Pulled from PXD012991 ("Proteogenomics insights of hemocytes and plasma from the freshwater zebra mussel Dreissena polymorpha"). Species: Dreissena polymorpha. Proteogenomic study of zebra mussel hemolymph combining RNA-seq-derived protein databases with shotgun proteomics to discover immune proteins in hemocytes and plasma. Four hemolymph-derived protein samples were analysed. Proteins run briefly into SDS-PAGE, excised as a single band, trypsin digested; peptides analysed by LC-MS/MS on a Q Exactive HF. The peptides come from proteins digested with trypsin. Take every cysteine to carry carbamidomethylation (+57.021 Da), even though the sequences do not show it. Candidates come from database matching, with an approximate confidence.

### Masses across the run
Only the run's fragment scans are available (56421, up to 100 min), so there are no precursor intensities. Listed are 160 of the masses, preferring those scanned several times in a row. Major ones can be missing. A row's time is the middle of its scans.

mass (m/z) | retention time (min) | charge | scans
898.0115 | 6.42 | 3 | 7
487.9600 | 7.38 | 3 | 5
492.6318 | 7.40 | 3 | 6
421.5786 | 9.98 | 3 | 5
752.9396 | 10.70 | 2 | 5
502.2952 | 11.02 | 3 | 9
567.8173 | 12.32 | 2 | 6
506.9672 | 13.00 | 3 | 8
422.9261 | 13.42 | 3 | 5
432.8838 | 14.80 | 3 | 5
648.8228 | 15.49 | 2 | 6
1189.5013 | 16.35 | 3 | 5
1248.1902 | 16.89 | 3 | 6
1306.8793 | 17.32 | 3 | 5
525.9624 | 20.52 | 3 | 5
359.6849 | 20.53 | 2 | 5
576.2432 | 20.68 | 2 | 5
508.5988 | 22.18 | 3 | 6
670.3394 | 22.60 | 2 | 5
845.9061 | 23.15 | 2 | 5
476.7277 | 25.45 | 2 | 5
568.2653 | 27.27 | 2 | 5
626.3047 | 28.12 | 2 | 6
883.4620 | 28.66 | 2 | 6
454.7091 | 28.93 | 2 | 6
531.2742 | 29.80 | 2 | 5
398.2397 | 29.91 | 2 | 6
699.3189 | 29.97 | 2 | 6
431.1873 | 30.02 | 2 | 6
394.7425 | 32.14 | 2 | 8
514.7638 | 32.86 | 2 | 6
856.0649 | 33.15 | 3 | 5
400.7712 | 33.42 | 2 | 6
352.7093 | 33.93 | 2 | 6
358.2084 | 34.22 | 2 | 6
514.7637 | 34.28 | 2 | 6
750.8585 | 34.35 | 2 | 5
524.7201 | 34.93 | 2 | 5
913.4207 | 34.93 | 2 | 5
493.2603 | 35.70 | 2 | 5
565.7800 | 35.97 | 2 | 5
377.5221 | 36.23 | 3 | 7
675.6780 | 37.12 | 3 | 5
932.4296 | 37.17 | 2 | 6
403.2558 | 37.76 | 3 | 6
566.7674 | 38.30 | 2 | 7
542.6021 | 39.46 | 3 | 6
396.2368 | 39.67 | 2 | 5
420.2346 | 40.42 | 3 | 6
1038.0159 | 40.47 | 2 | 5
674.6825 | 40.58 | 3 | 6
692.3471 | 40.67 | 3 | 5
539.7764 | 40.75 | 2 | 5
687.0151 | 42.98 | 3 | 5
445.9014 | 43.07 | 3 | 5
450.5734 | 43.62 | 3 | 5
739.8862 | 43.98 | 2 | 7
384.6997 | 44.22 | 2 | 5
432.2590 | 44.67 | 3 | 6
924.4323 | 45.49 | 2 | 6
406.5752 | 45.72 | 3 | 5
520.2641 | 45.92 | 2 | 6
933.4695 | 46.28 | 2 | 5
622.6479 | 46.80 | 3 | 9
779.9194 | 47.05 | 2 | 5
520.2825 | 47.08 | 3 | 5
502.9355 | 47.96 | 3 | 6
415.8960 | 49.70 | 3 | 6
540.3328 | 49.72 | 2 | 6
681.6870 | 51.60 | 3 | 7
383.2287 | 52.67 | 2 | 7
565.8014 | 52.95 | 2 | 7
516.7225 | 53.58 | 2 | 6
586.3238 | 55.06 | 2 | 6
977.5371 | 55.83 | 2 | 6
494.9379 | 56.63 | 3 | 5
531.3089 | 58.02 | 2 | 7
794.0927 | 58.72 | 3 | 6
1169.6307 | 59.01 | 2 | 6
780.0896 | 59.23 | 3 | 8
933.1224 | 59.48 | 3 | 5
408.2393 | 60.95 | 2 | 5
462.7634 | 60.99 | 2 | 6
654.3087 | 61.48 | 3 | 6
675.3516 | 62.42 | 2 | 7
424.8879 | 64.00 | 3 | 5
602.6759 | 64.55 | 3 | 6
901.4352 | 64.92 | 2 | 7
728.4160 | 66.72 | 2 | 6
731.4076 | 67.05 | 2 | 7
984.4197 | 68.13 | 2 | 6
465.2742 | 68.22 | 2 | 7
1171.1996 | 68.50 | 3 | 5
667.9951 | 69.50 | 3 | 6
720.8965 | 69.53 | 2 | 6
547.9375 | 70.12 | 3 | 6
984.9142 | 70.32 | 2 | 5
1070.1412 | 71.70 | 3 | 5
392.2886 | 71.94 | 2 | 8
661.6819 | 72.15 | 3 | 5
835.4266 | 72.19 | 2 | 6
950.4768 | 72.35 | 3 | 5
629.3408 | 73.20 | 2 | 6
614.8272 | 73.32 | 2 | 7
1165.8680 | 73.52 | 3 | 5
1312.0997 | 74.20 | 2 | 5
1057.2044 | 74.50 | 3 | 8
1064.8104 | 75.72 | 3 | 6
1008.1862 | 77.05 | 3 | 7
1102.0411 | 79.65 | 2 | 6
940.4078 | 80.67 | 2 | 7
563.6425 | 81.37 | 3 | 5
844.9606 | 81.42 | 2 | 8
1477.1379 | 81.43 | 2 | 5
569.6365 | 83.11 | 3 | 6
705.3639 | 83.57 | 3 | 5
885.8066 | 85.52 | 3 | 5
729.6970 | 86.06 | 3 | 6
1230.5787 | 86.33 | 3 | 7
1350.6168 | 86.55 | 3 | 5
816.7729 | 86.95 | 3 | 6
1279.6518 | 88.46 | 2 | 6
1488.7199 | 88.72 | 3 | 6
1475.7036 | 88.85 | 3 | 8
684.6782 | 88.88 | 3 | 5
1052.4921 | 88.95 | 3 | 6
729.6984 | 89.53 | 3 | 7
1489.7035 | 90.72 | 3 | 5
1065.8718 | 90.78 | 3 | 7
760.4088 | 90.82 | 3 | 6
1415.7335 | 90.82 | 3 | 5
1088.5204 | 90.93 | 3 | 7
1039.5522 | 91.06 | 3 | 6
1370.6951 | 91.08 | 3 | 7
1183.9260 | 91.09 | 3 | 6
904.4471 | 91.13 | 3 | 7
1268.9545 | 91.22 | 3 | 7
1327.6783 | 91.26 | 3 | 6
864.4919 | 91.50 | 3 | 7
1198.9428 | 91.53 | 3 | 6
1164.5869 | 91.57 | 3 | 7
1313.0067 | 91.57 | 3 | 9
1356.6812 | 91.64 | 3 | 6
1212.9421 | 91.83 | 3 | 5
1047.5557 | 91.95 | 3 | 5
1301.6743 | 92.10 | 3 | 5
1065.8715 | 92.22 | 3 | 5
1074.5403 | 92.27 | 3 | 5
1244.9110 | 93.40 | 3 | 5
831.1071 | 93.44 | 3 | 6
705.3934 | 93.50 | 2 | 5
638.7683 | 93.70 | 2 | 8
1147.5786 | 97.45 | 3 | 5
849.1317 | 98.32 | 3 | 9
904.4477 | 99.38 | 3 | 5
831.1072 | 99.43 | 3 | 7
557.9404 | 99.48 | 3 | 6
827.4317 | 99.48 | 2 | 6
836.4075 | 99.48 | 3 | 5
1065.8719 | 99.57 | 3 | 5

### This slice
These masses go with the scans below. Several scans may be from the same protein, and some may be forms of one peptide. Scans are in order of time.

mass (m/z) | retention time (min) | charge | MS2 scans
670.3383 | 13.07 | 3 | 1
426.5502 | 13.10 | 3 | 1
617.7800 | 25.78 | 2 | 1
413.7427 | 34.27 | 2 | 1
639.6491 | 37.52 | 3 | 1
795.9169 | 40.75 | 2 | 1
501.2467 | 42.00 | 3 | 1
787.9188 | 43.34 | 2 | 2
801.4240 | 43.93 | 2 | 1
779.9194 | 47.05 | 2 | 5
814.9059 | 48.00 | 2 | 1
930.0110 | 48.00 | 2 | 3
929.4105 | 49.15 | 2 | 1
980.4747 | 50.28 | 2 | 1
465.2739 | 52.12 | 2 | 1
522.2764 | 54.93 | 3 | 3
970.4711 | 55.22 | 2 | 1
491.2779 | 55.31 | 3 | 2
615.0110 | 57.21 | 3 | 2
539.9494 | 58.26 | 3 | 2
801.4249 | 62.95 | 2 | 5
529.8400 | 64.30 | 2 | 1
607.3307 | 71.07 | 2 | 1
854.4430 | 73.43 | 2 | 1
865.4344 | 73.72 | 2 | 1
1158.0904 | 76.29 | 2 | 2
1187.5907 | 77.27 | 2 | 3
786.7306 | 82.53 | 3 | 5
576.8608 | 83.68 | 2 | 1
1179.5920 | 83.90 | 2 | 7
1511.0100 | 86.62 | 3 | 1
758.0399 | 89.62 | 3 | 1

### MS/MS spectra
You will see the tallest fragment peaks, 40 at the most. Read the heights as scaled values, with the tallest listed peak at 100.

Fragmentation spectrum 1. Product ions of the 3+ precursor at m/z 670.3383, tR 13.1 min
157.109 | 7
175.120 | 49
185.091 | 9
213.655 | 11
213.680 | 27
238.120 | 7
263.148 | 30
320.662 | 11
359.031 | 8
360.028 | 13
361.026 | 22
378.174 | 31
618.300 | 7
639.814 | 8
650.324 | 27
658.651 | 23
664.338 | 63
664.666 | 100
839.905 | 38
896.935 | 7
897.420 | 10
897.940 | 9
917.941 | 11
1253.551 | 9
Candidates: unknown

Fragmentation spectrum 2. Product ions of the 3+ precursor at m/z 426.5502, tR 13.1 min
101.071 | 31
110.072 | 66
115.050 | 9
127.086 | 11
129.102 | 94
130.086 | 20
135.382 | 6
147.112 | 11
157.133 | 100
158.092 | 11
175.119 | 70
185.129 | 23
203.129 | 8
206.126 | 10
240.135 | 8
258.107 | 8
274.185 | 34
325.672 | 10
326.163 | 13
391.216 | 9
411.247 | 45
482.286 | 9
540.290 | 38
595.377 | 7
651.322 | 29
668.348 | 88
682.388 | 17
Candidates:
1) SNQEHSLAHVR (confidence 85%)
Peak annotations:
175.119 → y1 +R
274.185 → y2 +V
411.247 → y3 +H
206.126 → y3^2
482.286 → y4 +A
595.377 → y5 +L
682.388 → y6 +S
158.092 → y1-17
101.071 → imm Q
110.072 → imm H

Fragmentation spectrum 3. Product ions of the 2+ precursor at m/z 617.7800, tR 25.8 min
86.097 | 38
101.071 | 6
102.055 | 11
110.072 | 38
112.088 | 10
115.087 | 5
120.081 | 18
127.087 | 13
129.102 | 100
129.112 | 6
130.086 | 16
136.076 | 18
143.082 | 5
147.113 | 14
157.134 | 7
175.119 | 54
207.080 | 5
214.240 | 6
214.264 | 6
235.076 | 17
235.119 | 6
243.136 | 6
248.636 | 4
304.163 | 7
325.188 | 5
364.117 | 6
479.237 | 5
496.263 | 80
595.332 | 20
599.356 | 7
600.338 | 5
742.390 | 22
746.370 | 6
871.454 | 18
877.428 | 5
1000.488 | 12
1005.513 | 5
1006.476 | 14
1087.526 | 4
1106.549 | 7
Candidates:
1) M(+15.99)SEEFVPHSR (confidence 99%)
Peak annotations:
175.119 → y1 +R
496.263 → y4 +PHS
595.332 → y5 +V
742.390 → y6 +F
871.454 → y7 +E
1000.488 → y8 +E
1087.526 → y9 +S
235.076 → b2 +M(+15.99)S
364.117 → b3 +E
479.237 → y4-17
207.080 → a2
235.119 → int PH
102.055 → imm E
110.072 → imm H
112.088 → imm R-17
120.081 → imm F
129.112 → imm R

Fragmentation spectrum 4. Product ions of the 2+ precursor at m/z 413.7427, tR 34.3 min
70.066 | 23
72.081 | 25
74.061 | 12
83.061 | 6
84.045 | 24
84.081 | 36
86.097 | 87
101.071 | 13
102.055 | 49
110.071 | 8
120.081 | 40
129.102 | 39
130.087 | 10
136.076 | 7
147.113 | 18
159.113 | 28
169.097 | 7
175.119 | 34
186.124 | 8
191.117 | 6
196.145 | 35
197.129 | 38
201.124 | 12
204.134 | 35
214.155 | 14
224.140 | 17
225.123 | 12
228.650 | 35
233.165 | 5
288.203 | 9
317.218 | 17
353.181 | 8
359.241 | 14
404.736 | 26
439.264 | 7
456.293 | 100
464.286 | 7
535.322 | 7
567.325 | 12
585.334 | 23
Candidates:
1) QLEPALR (confidence 99%)
Peak annotations:
175.119 → y1 +R
288.203 → y2 +L
359.241 → y3 +A
456.293 → y4 +P
228.650 → y4^2
585.334 → y5 +E
439.264 → y4-17
567.325 → y5-18
224.140 → b2-18
225.123 → b2-17
353.181 → b3-18
101.071 → a1
214.155 → a2
404.736 → precursor-18^2
169.097 → int PA
70.066 → imm P
84.045 → imm E-18
86.097 → imm L/I
102.055 → imm E

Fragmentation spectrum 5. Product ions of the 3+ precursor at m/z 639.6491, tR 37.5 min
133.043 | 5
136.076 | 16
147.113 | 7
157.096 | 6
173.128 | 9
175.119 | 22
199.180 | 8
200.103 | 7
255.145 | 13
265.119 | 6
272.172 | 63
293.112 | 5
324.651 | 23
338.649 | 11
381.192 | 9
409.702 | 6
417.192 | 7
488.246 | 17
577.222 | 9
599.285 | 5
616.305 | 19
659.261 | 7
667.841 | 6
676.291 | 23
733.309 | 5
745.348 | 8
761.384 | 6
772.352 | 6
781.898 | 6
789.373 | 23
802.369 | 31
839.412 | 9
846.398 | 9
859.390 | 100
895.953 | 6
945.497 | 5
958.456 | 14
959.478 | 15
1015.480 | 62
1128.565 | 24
Candidates:
1) CKQCVIIGVGGEQSEPR (confidence 99%)
Peak annotations:
175.119 → y1 +R
272.172 → y2 +P
488.246 → y4 +SE
616.305 → y5 +Q
745.348 → y6 +E
802.369 → y7 +G
859.390 → y8 +G
958.456 → y9 +V
1015.480 → y10 +G
1128.565 → y11 +I
417.192 → b3 +CKQ
577.222 → b4 +C
676.291 → b5 +V
338.649 → b5^2
789.373 → b6 +I
959.478 → b8 +IG
255.145 → y2-17
659.261 → b5-17
772.352 → b6-17
133.043 → a1
761.384 → a6
157.096 → int GV

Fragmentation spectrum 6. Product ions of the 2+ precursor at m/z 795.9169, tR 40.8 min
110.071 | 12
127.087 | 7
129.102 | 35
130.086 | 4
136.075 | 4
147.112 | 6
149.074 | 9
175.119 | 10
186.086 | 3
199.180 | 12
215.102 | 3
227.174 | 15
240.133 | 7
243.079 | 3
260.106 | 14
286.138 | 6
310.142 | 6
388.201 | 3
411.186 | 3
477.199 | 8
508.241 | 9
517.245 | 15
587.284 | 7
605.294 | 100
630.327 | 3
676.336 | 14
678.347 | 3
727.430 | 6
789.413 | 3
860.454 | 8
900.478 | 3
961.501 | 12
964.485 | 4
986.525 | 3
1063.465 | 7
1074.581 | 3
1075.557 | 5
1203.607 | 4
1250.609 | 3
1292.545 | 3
Candidates:
1) MQKEITALAPPTM(+31.99)K (confidence 90%)
Peak annotations:
147.112 → y1 +K
310.142 → y2 +M(+31.99)
411.186 → y3 +T
508.241 → y4 +P
605.294 → y5 +P
676.336 → y6 +A
789.413 → y7 +L
860.454 → y8 +A
961.501 → y9 +T
1074.581 → y10 +I
1203.607 → y11 +E
260.106 → b2 +MQ
388.201 → b3 +K
517.245 → b4 +E
630.327 → b5 +I
986.525 → b9
129.102 → y1-18
130.086 → y1-17
587.284 → y5-18
243.079 → b2-17

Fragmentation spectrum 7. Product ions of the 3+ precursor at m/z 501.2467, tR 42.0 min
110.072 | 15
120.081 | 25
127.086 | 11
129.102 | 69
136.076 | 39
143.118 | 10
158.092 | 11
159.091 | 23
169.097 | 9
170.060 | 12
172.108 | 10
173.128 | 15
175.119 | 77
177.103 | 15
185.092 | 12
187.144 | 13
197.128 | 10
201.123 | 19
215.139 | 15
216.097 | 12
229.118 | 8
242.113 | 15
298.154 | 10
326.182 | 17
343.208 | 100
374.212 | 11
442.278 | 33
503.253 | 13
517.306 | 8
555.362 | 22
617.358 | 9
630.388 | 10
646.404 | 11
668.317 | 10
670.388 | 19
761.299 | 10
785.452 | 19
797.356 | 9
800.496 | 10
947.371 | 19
Candidates:
1) WKDSDEADLVPAR (confidence 99%)
Peak annotations:
175.119 → y1 +R
343.208 → y3 +PA
172.108 → y3^2
442.278 → y4 +V
555.362 → y5 +L
670.388 → y6 +D
158.092 → b2^2 +WK
761.299 → b6
947.371 → b8 +AD
326.182 → y3-17
298.154 → b2-17
169.097 → int PA
197.128 → int VP
201.123 → int DL-28
229.118 → int DL
159.091 → imm W

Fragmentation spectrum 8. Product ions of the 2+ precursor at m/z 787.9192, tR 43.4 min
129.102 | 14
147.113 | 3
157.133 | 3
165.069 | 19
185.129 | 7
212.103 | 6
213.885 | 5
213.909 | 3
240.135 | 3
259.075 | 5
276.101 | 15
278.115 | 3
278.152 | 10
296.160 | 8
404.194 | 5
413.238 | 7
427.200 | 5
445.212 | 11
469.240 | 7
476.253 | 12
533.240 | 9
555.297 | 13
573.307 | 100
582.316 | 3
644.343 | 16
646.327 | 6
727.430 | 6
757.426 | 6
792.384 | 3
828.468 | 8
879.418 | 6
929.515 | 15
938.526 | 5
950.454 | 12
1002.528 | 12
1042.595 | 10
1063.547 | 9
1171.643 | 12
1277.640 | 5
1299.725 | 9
Candidates:
1) M(+15.99)QKEITALAPPTMK (confidence 99%)
Peak annotations:
147.113 → y1 +K
278.152 → y2 +M
476.253 → y4 +PT
573.307 → y5 +P
644.343 → y6 +A
757.426 → y7 +L
828.468 → y8 +A
929.515 → y9 +T
1042.595 → y10 +I
1171.643 → y11 +E
1299.725 → y12 +K
276.101 → b2 +M(+15.99)Q
404.194 → b3 +K
533.240 → b4 +E
646.327 → b5 +I
1002.528 → b9
129.102 → y1-18
555.297 → y5-18
212.103 → b2-64
259.075 → b2-17
469.240 → b4-64
938.526 → b9-64
157.133 → int AL-28
185.129 → int AL
296.160 → int PPT
427.200 → int PPTM

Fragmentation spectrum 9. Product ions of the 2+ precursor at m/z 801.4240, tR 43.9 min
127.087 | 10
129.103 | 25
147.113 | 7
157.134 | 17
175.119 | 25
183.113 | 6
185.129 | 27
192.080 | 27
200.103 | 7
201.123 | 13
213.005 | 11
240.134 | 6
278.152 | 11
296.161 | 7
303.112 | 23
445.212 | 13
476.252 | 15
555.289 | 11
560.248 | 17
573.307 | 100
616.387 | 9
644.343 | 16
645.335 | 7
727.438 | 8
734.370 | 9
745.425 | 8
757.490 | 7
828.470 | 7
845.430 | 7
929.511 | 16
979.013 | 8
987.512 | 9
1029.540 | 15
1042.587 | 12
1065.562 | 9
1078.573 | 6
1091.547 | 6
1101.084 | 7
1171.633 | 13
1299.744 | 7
Compared with scan 8, this peptide measures about 27.01 Da heavier. Shared peaks include scan 8's y4, y5, y6, y8, y9, y10, y11 and y12. Moved by the same mass: scan 8's b2 to 303.112, b4 to 560.248, b9 to 1029.540.
Candidates:
1) (+43.01)-MQKEITALAPPTMK (confidence 85%)
Peak annotations:
147.113 → y1 +K
278.152 → y2 +M
476.252 → y4 +PT
573.307 → y5 +P
644.343 → y6 +A
828.470 → y8 +AL
929.511 → y9 +T
1042.587 → y10 +I
1171.633 → y11 +E
1299.744 → y12 +K
303.112 → b2 +(+43.01)-MQ
560.248 → b4 +KE
845.430 → b7 +ITA
1029.540 → b9 +LA
129.103 → y1-18
555.289 → y5-18
157.134 → int AL-28
185.129 → int AL
296.161 → int PPT

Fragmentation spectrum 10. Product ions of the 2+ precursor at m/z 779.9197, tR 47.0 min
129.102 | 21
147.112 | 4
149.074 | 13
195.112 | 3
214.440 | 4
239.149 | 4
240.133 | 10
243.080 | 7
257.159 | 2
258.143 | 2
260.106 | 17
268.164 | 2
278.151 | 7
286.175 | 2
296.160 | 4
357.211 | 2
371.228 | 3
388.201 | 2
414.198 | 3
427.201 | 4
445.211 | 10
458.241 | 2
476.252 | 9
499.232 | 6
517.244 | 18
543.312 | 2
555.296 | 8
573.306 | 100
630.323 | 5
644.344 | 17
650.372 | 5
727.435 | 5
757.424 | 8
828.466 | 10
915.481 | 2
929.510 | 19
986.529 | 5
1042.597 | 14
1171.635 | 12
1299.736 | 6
Compared with scan 8, this peptide measures about 16.00 Da lighter. Recurring here: scan 8's y5, y6, y7, y8, y9, y10, y11 and y12. Moved by the same mass: scan 8's b2 to 260.106, b3 to 388.201, b4 to 517.244, b5 to 630.323, b9 to 986.529.
Candidates:
1) MQKEITALAPPTMK (confidence 99%)
Peak annotations:
147.112 → y1 +K
278.151 → y2 +M
476.252 → y4 +PT
573.306 → y5 +P
644.344 → y6 +A
757.424 → y7 +L
828.466 → y8 +A
929.510 → y9 +T
1042.597 → y10 +I
1171.635 → y11 +E
1299.736 → y12 +K
650.372 → y12^2
260.106 → b2 +MQ
388.201 → b3 +K
517.244 → b4 +E
630.323 → b5 +I
915.481 → b8 +TAL
986.529 → b9 +A
129.102 → y1-18
458.241 → y4-18
555.296 → y5-18
243.080 → b2-17
499.232 → b4-18
195.112 → int PP
240.133 → int KE-18
257.159 → int QK
258.143 → int KE
268.164 → int ITA-18
286.175 → int ITA
296.160 → int PPT
357.211 → int TALA
371.228 → int KEI
427.201 → int PPTM

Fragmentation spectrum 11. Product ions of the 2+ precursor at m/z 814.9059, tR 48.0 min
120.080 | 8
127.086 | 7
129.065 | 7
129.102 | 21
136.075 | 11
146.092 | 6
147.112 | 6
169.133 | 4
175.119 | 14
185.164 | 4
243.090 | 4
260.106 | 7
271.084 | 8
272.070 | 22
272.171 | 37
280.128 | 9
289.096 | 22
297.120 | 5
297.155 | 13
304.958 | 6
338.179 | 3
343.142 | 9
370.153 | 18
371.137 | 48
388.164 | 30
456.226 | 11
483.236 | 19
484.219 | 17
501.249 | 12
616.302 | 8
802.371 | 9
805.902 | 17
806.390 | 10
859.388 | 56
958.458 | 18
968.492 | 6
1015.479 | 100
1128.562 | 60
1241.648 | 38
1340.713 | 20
Relative to scan 5, this peptide measures about 288.13 Da lighter. Recurring here: that scan's y1, y2, y5, y7, y8, y9, y10 and y11. Shifted by that mass: scan 5's b4 to 289.096 (b2 here), b5 to 388.164 (b3 here), b6 to 501.249 (b4 here).
Candidates:
1) QCVIIGVGGEQSEPR (confidence 99%)
Peak annotations:
175.119 → y1 +R
272.171 → y2 +P
616.302 → y5 +QSE
802.371 → y7 +GE
859.388 → y8 +G
958.458 → y9 +V
1015.479 → y10 +G
1128.562 → y11 +I
1241.648 → y12 +I
1340.713 → y13 +V
289.096 → b2 +QC
388.164 → b3 +V
501.249 → b4 +I
271.084 → b2-18
272.070 → b2-17
370.153 → b3-18
371.137 → b3-17
483.236 → b4-18
484.219 → b4-17
805.902 → precursor-18^2
806.390 → precursor-17^2
260.106 → int CV

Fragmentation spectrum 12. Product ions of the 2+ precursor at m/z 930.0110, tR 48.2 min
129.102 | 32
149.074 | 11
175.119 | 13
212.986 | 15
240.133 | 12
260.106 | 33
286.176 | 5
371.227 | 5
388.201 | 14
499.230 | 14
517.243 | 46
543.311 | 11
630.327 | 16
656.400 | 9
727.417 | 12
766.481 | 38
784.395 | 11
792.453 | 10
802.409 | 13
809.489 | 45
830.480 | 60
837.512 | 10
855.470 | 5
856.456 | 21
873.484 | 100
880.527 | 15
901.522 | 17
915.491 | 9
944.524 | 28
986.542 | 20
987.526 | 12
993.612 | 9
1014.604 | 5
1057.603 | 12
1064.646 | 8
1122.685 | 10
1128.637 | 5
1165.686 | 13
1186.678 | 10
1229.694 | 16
Relative to scan 10, this peptide measures about 300.18 Da heavier. Shared peaks include that scan's b2, b3, b4, b5, b8 and b9. Moved by the same mass: scan 10's y5 to 873.484 (y7 here), y6 to 944.524 (y8 here), y7 to 1057.603 (y9 here), y8 to 1128.637 (y10 here), y9 to 1229.694 (y11 here).
Candidates:
1) MQKEITALAPPTM(+15.99)K(+43.01)IK (confidence 85%)
Peak annotations:
873.484 → y7
944.524 → y8 +A
1057.603 → y9 +L
1128.637 → y10 +A
1229.694 → y11 +T
260.106 → b2 +MQ
388.201 → b3 +K
517.243 → b4 +E
630.327 → b5 +I
802.409 → b7 +TA
915.491 → b8 +L
986.542 → b9 +A
129.102 → y1-18
809.489 → y7-64
855.470 → y7-18
856.456 → y7-17
880.527 → y8-64
993.612 → y9-64
1064.646 → y10-64
1165.686 → y11-64
727.417 → y13-18^2
499.230 → b4-18
784.395 → b7-18
286.176 → int ITA
371.227 → int KEI

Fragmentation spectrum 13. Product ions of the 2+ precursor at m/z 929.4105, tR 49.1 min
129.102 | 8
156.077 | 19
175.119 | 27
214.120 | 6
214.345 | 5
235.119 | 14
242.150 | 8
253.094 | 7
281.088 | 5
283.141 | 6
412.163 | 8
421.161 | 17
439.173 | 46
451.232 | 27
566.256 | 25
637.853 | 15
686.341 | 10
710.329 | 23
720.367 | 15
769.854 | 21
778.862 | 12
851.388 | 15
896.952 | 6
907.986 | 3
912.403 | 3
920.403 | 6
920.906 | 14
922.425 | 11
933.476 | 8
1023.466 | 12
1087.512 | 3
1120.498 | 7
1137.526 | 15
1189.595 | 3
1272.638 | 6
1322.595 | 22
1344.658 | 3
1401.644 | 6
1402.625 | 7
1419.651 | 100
Candidates:
1) WDHPGQNTAGLDDFER (confidence 99%)
Peak annotations:
175.119 → y1 +R
451.232 → y3 +FE
566.256 → y4 +D
851.388 → y7 +GLD
922.425 → y8 +A
1023.466 → y9 +T
1137.526 → y10 +N
1322.595 → y12 +GQ
1419.651 → y13 +P
710.329 → y13^2
778.862 → y14^2 +H
439.173 → b3 +WDH
1120.498 → y10-17
1401.644 → y13-18
1402.625 → y13-17
769.854 → y14-18^2
421.161 → b3-18
920.403 → precursor-18^2
920.906 → precursor-17^2
235.119 → int HP
242.150 → int AGL
253.094 → int DH
283.141 → int PGQ

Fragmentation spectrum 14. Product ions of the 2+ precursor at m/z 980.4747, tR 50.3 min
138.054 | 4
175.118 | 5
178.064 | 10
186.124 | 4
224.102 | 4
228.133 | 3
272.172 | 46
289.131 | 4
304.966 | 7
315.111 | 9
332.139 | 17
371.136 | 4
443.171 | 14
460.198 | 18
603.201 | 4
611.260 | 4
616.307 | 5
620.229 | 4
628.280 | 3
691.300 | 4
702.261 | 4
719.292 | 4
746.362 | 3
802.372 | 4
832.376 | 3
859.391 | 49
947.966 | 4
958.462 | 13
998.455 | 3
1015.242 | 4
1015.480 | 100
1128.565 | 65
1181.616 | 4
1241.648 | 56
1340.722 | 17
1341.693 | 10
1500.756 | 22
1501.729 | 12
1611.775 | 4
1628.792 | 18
Relative to scan 5, the neutral mass is about 43.01 Da heavier. Recurring here: that scan's y1, y2, y5, y7, y8, y9, y10 and y11. Moved by the same mass: scan 5's b3 to 460.198, b4 to 620.229, b5 to 719.292, b6 to 832.376.
Candidates:
1) CK(+43.01)QCVIIGVGGEQSEPR (confidence 85%)
Peak annotations:
175.118 → y1 +R
272.172 → y2 +P
616.307 → y5 +QSE
802.372 → y7 +GE
859.391 → y8 +G
958.462 → y9 +V
1015.480 → y10 +G
1128.565 → y11 +I
1241.648 → y12 +I
1340.722 → y13 +V
1500.756 → y14 +C
1628.792 → y15 +Q
332.139 → b2 +CK(+43.01)
460.198 → b3 +Q
620.229 → b4 +C
719.292 → b5 +V
832.376 → b6 +I
998.455 → y10-17
1611.775 → y15-17
315.111 → b2-17
443.171 → b3-17
603.201 → b4-17
702.261 → b5-17
691.300 → a5

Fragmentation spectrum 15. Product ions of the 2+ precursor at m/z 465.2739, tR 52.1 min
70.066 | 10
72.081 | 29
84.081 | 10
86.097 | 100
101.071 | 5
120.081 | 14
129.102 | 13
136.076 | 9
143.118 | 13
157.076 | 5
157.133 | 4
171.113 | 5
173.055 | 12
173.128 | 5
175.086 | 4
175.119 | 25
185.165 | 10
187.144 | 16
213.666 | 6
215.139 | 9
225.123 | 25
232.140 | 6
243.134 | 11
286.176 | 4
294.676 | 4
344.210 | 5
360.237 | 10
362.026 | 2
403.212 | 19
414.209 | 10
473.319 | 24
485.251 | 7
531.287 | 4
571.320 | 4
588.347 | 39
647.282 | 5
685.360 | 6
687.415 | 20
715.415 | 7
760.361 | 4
Candidates:
1) ELVEK(+43.01)LR (confidence 55%)
2) TLAILADGR (confidence 5%)
Peak annotations, taking the likeliest candidate:
175.119 → y1 +R
588.347 → y4 +EK(+43.01)L
294.676 → y4^2
687.415 → y5 +V
344.210 → y5^2
243.134 → b2 +EL
571.320 → y4-17
225.123 → b2-18
215.139 → a2
72.081 → imm V
86.097 → imm L/I

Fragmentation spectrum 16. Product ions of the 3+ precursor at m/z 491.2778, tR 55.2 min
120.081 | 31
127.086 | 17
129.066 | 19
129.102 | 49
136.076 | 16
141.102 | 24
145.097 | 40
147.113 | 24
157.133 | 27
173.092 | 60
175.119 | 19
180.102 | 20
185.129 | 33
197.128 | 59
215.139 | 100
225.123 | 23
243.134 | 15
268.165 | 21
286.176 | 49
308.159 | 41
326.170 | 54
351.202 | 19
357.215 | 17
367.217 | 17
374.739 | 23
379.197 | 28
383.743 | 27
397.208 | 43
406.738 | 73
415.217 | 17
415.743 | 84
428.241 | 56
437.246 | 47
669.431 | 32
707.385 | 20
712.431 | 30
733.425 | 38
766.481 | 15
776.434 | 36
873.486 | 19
Candidates: unidentified

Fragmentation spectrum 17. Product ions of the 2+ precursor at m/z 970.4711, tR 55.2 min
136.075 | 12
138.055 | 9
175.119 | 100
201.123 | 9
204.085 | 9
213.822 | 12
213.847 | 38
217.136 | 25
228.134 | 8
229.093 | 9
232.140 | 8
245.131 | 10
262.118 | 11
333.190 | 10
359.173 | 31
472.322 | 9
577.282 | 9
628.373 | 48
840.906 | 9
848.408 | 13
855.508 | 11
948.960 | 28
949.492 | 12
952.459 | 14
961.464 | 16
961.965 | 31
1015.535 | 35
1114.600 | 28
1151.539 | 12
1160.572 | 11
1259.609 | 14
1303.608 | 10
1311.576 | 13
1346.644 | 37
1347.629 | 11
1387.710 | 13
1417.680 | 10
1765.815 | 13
Candidates: none found

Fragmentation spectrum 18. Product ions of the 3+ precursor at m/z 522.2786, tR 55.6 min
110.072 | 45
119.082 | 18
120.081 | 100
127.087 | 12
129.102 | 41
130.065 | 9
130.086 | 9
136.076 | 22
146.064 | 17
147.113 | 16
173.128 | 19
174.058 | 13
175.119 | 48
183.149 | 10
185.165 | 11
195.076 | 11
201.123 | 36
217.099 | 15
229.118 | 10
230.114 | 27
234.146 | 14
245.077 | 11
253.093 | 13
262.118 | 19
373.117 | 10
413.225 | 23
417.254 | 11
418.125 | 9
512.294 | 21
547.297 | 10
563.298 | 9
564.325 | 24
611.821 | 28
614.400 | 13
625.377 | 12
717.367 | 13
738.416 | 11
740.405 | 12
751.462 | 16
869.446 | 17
Candidates:
1) TQLPCDVHLVNLR (confidence 99%)
Peak annotations:
175.119 → y1 +R
614.400 → y5
751.462 → y6 +H
563.298 → y9^2 +CDV
611.821 → y10^2 +P
230.114 → b2 +TQ
417.254 → y7-17^2
373.117 → int PCD
110.072 → imm H

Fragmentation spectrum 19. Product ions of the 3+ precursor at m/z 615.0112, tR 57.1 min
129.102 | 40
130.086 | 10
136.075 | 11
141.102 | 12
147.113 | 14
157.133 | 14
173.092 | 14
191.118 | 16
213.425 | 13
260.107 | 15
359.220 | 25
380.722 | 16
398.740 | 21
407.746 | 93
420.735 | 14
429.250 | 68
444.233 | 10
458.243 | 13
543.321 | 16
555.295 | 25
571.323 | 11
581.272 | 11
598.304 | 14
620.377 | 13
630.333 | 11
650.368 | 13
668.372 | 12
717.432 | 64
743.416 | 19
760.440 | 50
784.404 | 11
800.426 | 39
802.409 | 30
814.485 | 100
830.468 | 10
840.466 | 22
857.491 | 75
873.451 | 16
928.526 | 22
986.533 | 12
Candidates:
1) MQKEITALAPPTMK(+43.01)IK (confidence 35%)
Peak annotations:
147.113 → y1 +K
760.440 → y6
380.722 → y6^2
857.491 → y7 +P
429.250 → y7^2
928.526 → y8 +A
260.107 → b2 +MQ
630.333 → b5 +KEI
802.409 → b7 +TA
986.533 → b9 +LA
129.102 → y1-18
130.086 → y1-17
743.416 → y6-17
840.466 → y7-17
420.735 → y7-17^2
784.404 → b7-18
598.304 → int PPTMK(+43.01)

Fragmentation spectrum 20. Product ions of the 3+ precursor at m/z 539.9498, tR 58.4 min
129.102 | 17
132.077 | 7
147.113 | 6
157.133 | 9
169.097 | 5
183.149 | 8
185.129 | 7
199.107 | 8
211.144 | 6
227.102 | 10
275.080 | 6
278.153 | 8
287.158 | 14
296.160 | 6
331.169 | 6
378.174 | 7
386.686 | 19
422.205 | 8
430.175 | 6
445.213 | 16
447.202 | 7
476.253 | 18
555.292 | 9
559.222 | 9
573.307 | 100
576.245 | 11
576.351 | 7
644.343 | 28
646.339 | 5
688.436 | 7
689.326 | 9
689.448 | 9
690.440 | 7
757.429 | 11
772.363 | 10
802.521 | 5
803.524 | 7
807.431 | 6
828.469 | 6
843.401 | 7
Against scan 9, this peptide measures about 15.99 Da heavier. Shared peaks include scan 9's y1, y2, y4, y5, y6 and y8. Shifted by that mass: that scan's b4 to 576.245.
Candidates:
1) M(+15.99)QK(+43.01)EITALAPPTMK (confidence 75%)
2) (+43.01)-M(+15.99)QKEITALAPPTMK (confidence 15%)
Peak annotations, taking the likeliest candidate:
147.113 → y1 +K
278.153 → y2 +M
476.253 → y4 +PT
573.307 → y5 +P
287.158 → y5^2
644.343 → y6 +A
757.429 → y7 +L
828.469 → y8 +A
447.202 → b3 +M(+15.99)QK(+43.01)
576.245 → b4 +E
689.326 → b5 +I
129.102 → y1-18
555.292 → y5-18
430.175 → b3-17
559.222 → b4-17
772.363 → b6-18
386.686 → b6-18^2
843.401 → b7-18
422.205 → b7-18^2
157.133 → int AL-28
169.097 → int AP
185.129 → int AL
199.107 → int PT
296.160 → int PPT

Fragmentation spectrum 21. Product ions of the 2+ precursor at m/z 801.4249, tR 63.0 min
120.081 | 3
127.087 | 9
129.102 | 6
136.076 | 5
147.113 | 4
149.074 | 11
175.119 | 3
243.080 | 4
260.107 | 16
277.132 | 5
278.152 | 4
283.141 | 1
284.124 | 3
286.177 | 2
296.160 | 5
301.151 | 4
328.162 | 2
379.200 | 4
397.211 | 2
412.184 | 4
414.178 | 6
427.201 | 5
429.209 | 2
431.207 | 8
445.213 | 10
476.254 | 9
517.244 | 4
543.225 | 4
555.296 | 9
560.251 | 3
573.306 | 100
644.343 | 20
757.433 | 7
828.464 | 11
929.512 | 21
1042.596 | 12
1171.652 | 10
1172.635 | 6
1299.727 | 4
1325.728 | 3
Same precursor as scan 9, but 19 min later. A modification may sit on another residue here, which would move the fragments between the two sites. The peaks in common include scan 9's y1, y2, y4, y5, y6, y8, y9 and y10.
Candidates:
1) MQK(+43.01)EITALAPPTMK (confidence 90%)
Peak annotations:
147.113 → y1 +K
278.152 → y2 +M
379.200 → y3 +T
476.254 → y4 +P
573.306 → y5 +P
644.343 → y6 +A
757.433 → y7 +L
828.464 → y8 +A
929.512 → y9 +T
1042.596 → y10 +I
260.107 → b2 +MQ
431.207 → b3 +K(+43.01)
560.251 → b4 +E
129.102 → y1-18
555.296 → y5-18
243.080 → b2-17
414.178 → b3-17
543.225 → b4-17
283.141 → int K(+43.01)E-18
286.177 → int ITA
296.160 → int PPT
301.151 → int K(+43.01)E
427.201 → int PPTM
429.209 → int QK(+43.01)E

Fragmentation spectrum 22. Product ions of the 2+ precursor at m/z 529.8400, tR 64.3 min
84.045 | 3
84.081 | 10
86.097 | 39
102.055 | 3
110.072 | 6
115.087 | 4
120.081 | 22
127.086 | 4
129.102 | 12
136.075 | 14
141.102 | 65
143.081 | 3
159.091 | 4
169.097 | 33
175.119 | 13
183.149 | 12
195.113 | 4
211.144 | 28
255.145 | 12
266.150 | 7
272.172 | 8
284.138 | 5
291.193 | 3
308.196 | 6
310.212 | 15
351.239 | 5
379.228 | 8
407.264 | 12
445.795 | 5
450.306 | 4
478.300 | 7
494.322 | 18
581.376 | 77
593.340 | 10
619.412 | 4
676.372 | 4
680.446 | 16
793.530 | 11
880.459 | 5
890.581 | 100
Candidates:
1) APPLVPLVPR (confidence 99%)
Peak annotations:
175.119 → y1 +R
272.172 → y2 +P
581.376 → y5 +PLV
291.193 → y5^2
680.446 → y6 +V
793.530 → y7 +L
890.581 → y8 +P
445.795 → y8^2
494.322 → y9^2 +P
169.097 → b2 +AP
266.150 → b3 +P
478.300 → b5 +LV
255.145 → y2-17
141.102 → a2
450.306 → a5
183.149 → int PL-28
195.113 → int PP
211.144 → int PL
308.196 → int PPL
310.212 → int PLV
407.264 → int PPLV
86.097 → imm L/I

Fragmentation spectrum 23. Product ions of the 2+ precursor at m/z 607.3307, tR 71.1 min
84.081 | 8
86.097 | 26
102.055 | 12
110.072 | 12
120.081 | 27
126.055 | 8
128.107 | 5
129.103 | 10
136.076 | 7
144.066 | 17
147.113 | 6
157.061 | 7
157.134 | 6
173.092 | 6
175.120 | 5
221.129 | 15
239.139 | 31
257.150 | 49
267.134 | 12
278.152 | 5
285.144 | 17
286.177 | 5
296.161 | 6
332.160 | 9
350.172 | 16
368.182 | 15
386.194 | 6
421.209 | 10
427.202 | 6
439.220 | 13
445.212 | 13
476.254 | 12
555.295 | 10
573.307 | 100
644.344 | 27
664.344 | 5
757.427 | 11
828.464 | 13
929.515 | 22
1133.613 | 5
Against scan 10, the neutral mass is about 345.18 Da lighter. Recurring here: that scan's y1, y2, y4, y5, y6, y7, y8 and y9. Shifted by that mass: scan 10's b5 to 285.144 (b2 here).
Candidates:
1) (+42.01)-EITALAPPTMK (confidence 85%)
Peak annotations:
147.113 → y1 +K
278.152 → y2 +M
476.254 → y4 +PT
573.307 → y5 +P
644.344 → y6 +A
757.427 → y7 +L
828.464 → y8 +A
929.515 → y9 +T
285.144 → b2 +(+42.01)-EI
386.194 → b3 +T
129.103 → y1-18
555.295 → y5-18
267.134 → b2-18
368.182 → b3-18
439.220 → b4-18
144.066 → a1
257.150 → a2
173.092 → int TA
286.177 → int ITA
296.161 → int PPT
427.202 → int PPTM
84.081 → imm K-17
86.097 → imm L/I
102.055 → imm E

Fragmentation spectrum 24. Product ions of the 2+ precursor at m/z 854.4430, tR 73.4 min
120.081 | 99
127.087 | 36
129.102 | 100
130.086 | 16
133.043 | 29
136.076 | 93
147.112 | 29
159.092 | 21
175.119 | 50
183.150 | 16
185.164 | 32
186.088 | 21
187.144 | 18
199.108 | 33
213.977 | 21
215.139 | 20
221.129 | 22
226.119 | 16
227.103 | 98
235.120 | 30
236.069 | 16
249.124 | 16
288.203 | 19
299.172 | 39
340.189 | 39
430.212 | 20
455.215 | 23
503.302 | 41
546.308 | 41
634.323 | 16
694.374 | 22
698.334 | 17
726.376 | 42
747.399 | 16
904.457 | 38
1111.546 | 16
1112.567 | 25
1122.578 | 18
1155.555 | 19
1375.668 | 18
Candidates:
1) LGQMIIDYEVPMK(+43.01)K (confidence 30%)
Peak annotations:
147.112 → y1 +K
546.308 → y4 +PMK(+43.01)
299.172 → b3 +LGQ
430.212 → b4 +M
129.102 → y1-18
130.086 → y1-17
136.076 → imm Y

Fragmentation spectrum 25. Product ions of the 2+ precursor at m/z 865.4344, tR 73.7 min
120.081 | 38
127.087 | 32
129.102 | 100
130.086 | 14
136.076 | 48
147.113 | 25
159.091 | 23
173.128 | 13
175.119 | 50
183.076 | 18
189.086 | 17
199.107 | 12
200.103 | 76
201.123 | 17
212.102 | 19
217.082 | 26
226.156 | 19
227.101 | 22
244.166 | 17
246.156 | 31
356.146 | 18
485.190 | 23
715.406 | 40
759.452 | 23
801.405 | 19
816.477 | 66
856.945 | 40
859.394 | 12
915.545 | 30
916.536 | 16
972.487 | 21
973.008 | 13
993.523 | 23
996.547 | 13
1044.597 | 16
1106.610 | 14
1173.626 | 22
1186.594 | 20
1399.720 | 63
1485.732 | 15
Candidates:
1) AQMPEEEVGPFVAGLR (confidence 99%)
Peak annotations:
175.119 → y1 +R
759.452 → y7
816.477 → y8 +G
915.545 → y9 +V
1044.597 → y10 +E
1173.626 → y11 +E
1399.720 → y13 +PE
200.103 → b2 +AQ
183.076 → b2-17
356.146 → int PEE
485.190 → int PEEE
120.081 → imm F

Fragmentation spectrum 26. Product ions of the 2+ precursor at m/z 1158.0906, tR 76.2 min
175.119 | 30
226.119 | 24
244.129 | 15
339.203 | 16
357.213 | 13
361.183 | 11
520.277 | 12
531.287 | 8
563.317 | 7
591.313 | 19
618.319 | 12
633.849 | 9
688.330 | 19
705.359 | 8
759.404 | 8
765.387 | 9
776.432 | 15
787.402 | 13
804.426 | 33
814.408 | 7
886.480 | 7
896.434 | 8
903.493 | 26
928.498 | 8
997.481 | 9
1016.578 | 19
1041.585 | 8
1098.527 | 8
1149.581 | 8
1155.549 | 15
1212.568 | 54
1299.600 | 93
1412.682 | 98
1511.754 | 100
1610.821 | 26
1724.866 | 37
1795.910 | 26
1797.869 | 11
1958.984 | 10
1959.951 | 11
Candidates:
1) KDLYANVVLSGGTTMFSGIADR (confidence 99%)
Peak annotations:
175.119 → y1 +R
361.183 → y3 +AD
531.287 → y5 +GI
618.319 → y6 +S
765.387 → y7 +F
896.434 → y8 +M
997.481 → y9 +T
1098.527 → y10 +T
1155.549 → y11 +G
1212.568 → y12 +G
1299.600 → y13 +S
1412.682 → y14 +L
1511.754 → y15 +V
1610.821 → y16 +V
1724.866 → y17 +N
1795.910 → y18 +A
244.129 → b2 +KD
357.213 → b3 +L
520.277 → b4 +Y
591.313 → b5 +A
705.359 → b6 +N
804.426 → b7 +V
903.493 → b8 +V
1016.578 → b9 +L
226.119 → b2-18
339.203 → b3-18
688.330 → b6-17
787.402 → b7-17
563.317 → a5
776.432 → a7
1149.581 → precursor-17^2

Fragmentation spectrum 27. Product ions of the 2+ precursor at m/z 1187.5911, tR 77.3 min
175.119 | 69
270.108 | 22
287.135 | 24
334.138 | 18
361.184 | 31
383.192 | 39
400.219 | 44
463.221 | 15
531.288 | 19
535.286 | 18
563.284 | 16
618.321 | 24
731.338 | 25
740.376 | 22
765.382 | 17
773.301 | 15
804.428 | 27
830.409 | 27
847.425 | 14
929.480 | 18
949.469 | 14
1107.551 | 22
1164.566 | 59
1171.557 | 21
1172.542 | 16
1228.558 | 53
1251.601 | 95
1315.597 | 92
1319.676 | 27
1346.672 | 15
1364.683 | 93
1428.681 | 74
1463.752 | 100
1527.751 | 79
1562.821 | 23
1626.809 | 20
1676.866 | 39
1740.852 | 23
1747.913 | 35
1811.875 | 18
Against scan 26, the neutral mass is about 59.00 Da heavier. Recurring here: that scan's y1, y3, y5, y6 and y7.
Candidates:
1) K(+43.01)DLYANVVLSGGTTM(+15.99)FSGIADR (confidence 85%)
Peak annotations:
175.119 → y1 +R
361.184 → y3 +AD
531.288 → y5 +GI
618.321 → y6 +S
765.382 → y7 +F
1171.557 → y11
1228.558 → y12 +G
1315.597 → y13 +S
1428.681 → y14 +L
1527.751 → y15 +V
1626.809 → y16 +V
1740.852 → y17 +N
1811.875 → y18 +A
287.135 → b2 +K(+43.01)D
400.219 → b3 +L
563.284 → b4 +Y
847.425 → b7 +ANV
949.469 → y9-64
1164.566 → y12-64
1251.601 → y13-64
1364.683 → y14-64
1463.752 → y15-64
1562.821 → y16-64
1676.866 → y17-64
270.108 → b2-17
383.192 → b3-17
731.338 → b6-17
830.409 → b7-17
929.480 → b8-17
535.286 → a4
463.221 → int DLYA

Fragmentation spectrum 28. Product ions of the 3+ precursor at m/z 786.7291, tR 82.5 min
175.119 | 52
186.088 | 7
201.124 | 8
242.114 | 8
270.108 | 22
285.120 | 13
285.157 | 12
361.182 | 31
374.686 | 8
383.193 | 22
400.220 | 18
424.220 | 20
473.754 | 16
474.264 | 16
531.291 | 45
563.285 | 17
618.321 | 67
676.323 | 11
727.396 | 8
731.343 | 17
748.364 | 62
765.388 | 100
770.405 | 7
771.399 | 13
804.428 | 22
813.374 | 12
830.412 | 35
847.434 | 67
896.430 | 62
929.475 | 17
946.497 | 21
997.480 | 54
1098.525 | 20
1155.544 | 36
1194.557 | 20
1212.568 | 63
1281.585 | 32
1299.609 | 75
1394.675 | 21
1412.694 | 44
Relative to scan 27, the neutral mass is about 16.00 Da lighter. Recurring here: scan 27's b3, b4, b7, y1, y3, y5, y6 and y7. Moved by the same mass: that scan's y11 to 1155.544, y12 to 1212.568, y13 to 1299.609, y14 to 1412.694.
Candidates:
1) (+43.01)-KDLYANVVLSGGTTMFSGIADR (confidence 75%)
2) K(+43.01)DLYANVVLSGGTTMFSGIADR (confidence 15%)
Peak annotations, taking the likeliest candidate:
175.119 → y1 +R
361.182 → y3 +AD
474.264 → y4 +I
531.291 → y5 +G
618.321 → y6 +S
765.388 → y7 +F
383.193 → y7^2
896.430 → y8 +M
997.480 → y9 +T
1098.525 → y10 +T
1155.544 → y11 +G
1212.568 → y12 +G
1299.609 → y13 +S
1412.694 → y14 +L
400.220 → b3 +(+43.01)-KDL
563.285 → b4 +Y
748.364 → b6 +AN
374.686 → b6^2
847.434 → b7 +V
424.220 → b7^2
946.497 → b8 +V
473.754 → b8^2
1194.557 → y12-18
1281.585 → y13-18
1394.675 → y14-18
270.108 → b2-17
731.343 → b6-17
830.412 → b7-17
929.475 → b8-17
186.088 → int AN
201.124 → int LS
285.157 → int ANV

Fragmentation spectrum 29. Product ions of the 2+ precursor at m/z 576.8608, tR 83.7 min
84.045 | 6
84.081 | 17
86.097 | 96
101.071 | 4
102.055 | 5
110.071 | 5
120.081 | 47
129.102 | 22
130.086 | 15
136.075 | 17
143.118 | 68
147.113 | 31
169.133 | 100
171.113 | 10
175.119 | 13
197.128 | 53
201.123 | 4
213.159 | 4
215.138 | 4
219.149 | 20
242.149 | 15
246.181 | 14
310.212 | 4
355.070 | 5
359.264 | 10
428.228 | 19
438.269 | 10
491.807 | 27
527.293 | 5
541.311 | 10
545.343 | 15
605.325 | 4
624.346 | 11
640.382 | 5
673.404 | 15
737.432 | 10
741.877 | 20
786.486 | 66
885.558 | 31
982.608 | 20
Candidates:
1) GLPVLQWLVK (confidence 99%)
Peak annotations:
147.113 → y1 +K
246.181 → y2 +V
359.264 → y3 +L
545.343 → y4 +W
673.404 → y5 +Q
786.486 → y6 +L
885.558 → y7 +V
982.608 → y8 +P
491.807 → y8^2
171.113 → b2 +GL
129.102 → y1-18
130.086 → y1-17
143.118 → a2
169.133 → int PV-28
197.128 → int PV
213.159 → int VL
242.149 → int LQ
310.212 → int LPV
428.228 → int LQW
438.269 → int PVLQ
541.311 → int LQWL
624.346 → int PVLQW
737.432 → int PVLQWL
84.045 → imm Q-17
84.081 → imm K-17
86.097 → imm L/I
101.071 → imm Q

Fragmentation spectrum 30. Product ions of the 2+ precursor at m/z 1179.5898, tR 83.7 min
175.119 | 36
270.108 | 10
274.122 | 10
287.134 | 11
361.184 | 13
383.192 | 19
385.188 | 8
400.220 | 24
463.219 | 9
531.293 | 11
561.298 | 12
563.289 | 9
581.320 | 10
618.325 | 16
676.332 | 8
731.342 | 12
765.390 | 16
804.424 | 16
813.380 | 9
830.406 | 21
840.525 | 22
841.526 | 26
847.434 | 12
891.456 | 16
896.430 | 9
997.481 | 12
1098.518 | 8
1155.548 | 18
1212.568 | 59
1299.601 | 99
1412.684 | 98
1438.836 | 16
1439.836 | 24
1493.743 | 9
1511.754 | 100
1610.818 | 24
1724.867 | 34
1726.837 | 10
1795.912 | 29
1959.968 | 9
Relative to scan 27, this peptide measures about 16.00 Da lighter. Shared peaks include that scan's b3, b4, b7, y1, y3, y5, y6 and y7. Shifted by that mass: that scan's y11 to 1155.548, y12 to 1212.568, y13 to 1299.601, y14 to 1412.684, y15 to 1511.754.
Candidates:
1) K(+43.01)DLYANVVLSGGTTMFSGIADR (confidence 65%)
2) (+43.01)-KDLYANVVLSGGTTMFSGIADR (confidence 20%)
Peak annotations, taking the likeliest candidate:
175.119 → y1 +R
361.184 → y3 +AD
531.293 → y5 +GI
618.325 → y6 +S
765.390 → y7 +F
896.430 → y8 +M
997.481 → y9 +T
1098.518 → y10 +T
1155.548 → y11 +G
1212.568 → y12 +G
1299.601 → y13 +S
1412.684 → y14 +L
1511.754 → y15 +V
1610.818 → y16 +V
1724.867 → y17 +N
1795.912 → y18 +A
287.134 → b2 +K(+43.01)D
400.220 → b3 +L
563.289 → b4 +Y
847.434 → b7 +ANV
1493.743 → y15-18
270.108 → b2-17
383.192 → b3-17
731.342 → b6-17
830.406 → b7-17
463.219 → int DLYA

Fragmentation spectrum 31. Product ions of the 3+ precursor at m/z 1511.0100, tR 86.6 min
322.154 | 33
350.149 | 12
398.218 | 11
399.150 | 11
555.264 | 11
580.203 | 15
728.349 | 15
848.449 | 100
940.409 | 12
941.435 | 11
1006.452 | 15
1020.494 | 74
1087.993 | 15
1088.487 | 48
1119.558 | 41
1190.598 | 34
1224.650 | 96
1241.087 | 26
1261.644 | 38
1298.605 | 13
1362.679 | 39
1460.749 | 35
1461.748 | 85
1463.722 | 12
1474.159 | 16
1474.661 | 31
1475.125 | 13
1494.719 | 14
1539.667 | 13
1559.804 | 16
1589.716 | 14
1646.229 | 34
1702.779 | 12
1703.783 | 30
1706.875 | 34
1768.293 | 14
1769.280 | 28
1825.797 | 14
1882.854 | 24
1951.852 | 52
Candidates:
1) WYDDSVIDMLNTESYTDENRDEFNDVTAAVGDATAITESR as its M+2 isotope (confidence 90%)
Peak annotations:
848.449 → y8
1020.494 → y10 +GD
1119.558 → y11 +V
1190.598 → y12 +A
1261.644 → y13 +A
1362.679 → y14 +T
1461.748 → y15 +V
1241.087 → y23^2
1298.605 → y24^2 +D
1474.159 → y27^2 +SYT
1646.229 → y30^2 +NTE
1702.779 → y31^2 +L
1768.293 → y32^2 +M
1825.797 → y33^2 +D
350.149 → b2 +WY
580.203 → b4 +DD
322.154 → a2
1474.661 → y27^2 M+1

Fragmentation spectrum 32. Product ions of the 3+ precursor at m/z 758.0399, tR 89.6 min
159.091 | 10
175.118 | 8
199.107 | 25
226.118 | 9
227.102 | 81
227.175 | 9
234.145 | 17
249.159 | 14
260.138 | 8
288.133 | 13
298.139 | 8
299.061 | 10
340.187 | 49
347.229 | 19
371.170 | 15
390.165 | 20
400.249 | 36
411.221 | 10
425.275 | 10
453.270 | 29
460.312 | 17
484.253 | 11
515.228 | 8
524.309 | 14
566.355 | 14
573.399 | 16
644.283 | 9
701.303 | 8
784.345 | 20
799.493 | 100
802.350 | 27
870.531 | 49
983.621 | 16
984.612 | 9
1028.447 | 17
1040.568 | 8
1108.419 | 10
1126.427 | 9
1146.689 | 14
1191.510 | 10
Candidates:
1) TWT(+79.97)LCGTPEYLAPEIILSK (confidence 55%)
2) TWTLCGT(+79.97)PEYLAPEIILSK (confidence 35%)
Peak annotations, taking the likeliest candidate:
234.145 → y2 +SK
347.229 → y3 +L
460.312 → y4 +I
573.399 → y5 +I
799.493 → y7 +PE
400.249 → y7^2
870.531 → y8 +A
983.621 → y9 +L
1146.689 → y10 +Y
288.133 → b2 +TW
1126.427 → b9
371.170 → b3-98
484.253 → b4-98
644.283 → b5-98
701.303 → b6-98
802.350 → b7-98
1028.447 → b9-98
1108.419 → b9-18
1191.510 → b10-98
260.138 → a2
199.107 → int TP
227.102 → int PE
227.175 → int II
298.139 → int APE
340.187 → int PEI
390.165 → int PEY
411.221 → int LAPE
453.270 → int PEII
566.355 → int PEIIL
159.091 → imm W

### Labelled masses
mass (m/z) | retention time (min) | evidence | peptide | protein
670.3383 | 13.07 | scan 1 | unknown | -
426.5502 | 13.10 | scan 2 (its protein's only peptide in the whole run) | SNQEHSLAHVR | Cyclin-like domain-containing protein (A0A9D4CSI6) (rests on one peptide)
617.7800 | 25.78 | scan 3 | M(+15.99)SEEFVPHSR | Nck-associated protein 1 (A0A9D4MXC6)
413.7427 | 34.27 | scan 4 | QLEPALR | Nck-associated protein 1 (A0A9D4MXC6)
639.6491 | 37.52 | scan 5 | CKQCVIIGVGGEQSEPR | Profilin (A0A9D4G4V5)
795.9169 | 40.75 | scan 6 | MQKEITALAPPTM(+31.99)K | Actin (A0A9D4QYS5)
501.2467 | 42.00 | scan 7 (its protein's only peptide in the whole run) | WKDSDEADLVPAR | Chromo domain-containing protein (A0A9D4S5U9) (rests on one peptide)
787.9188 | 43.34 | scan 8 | M(+15.99)QKEITALAPPTMK | Actin (A0A9D4QYS5)
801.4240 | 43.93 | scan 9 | (+43.01)-MQKEITALAPPTMK | Actin (A0A9D4QYS5)
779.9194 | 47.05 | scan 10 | MQKEITALAPPTMK | Actin (A0A9D4QYS5)
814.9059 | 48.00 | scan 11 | QCVIIGVGGEQSEPR | Profilin (A0A9D4G4V5)
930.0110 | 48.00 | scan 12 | MQKEITALAPPTM(+15.99)K(+43.01)IK | Actin (A0A9D4QYS5)
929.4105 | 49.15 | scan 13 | WDHPGQNTAGLDDFER | cAMP-dependent protein kinase (A0A9D4R011)
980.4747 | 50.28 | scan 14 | CK(+43.01)QCVIIGVGGEQSEPR | Profilin (A0A9D4G4V5)
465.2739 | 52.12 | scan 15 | ELVEK(+43.01)LR (uncertain) | SH2 domain-containing protein (A0A9D4S7Q4), if the peptide is right
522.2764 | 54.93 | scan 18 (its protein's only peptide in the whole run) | TQLPCDVHLVNLR | Alpha-mannosidase (A0A9D4LMB3) (rests on one peptide)
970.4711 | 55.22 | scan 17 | unknown | -
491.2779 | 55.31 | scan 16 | unknown | -
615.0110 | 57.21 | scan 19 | MQKEITALAPPTMK(+43.01)IK (only a guess) | Actin (A0A9D4QYS5), if the peptide is right
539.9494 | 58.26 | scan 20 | M(+15.99)QK(+43.01)EITALAPPTMK (site uncertain) | Actin (A0A9D4QYS5)
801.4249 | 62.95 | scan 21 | MQK(+43.01)EITALAPPTMK | Actin (A0A9D4QYS5)
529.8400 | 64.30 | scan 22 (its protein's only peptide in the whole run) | APPLVPLVPR | C1q domain-containing protein (A0A9D4DQW6) (rests on one peptide)
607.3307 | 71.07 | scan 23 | (+42.01)-EITALAPPTMK | Actin (A0A9D4QYS5)
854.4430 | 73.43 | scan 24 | LGQMIIDYEVPMK(+43.01)K (only a guess) | Nck-associated protein 1 (A0A9D4MXC6), if the peptide is right
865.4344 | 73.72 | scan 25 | AQMPEEEVGPFVAGLR | Methylglutaconyl-CoA hydratase, mitochondrial (A0A9D4H6G6)
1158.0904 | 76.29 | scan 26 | KDLYANVVLSGGTTMFSGIADR | Actin (A0A9D4QYS5)
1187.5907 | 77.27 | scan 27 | K(+43.01)DLYANVVLSGGTTM(+15.99)FSGIADR | Actin (A0A9D4QYS5)
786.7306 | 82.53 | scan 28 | (+43.01)-KDLYANVVLSGGTTMFSGIADR (site uncertain) | Actin (A0A9D4QYS5)
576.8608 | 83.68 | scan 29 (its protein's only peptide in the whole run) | GLPVLQWLVK | Alpha-macroglobulin receptor-binding domain-containing protein (A0A9D4K9B6) (rests on one peptide)
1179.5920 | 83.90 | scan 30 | K(+43.01)DLYANVVLSGGTTMFSGIADR (site uncertain) | Actin (A0A9D4QYS5)
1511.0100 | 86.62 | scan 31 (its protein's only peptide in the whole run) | WYDDSVIDMLNTESYTDENRDEFNDVTAAVGDATAITESR as its M+2 isotope | Caspase family p20 domain-containing protein (A0A9D4NDG6) (rests on one peptide)
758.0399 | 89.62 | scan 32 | TWT(+79.97)LCGTPEYLAPEIILSK (site uncertain) | cAMP-dependent protein kinase (A0A9D4R011)

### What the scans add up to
- Scans 3 and 4: 2 peptides of Nck-associated protein 1 (DPMN_007431, A0A9D4MXC6). These scans cover residues 51-57 and 189-198 of its 602 residues. Scan 24 may belong here too.
- Scans 5, 11 and 14: 2 peptides of Profilin (DPMN_138957, A0A9D4G4V5). These scans cover residues 96-112 of its 130 residues.
- Scans 6, 8, 9, 10, 12, 20, 21, 23, 26, 27, 28 and 30: 4 peptides of Actin (DPMN_090958, A0A9D4QYS5). These scans cover residues 292-329 of its 376 residues. Scan 19 may belong here too.
- Scans 13 and 32: 2 peptides of cAMP-dependent protein kinase (DPMN_091467, A0A9D4R011). These scans cover residues 33-48 and 198-216 of its 353 residues.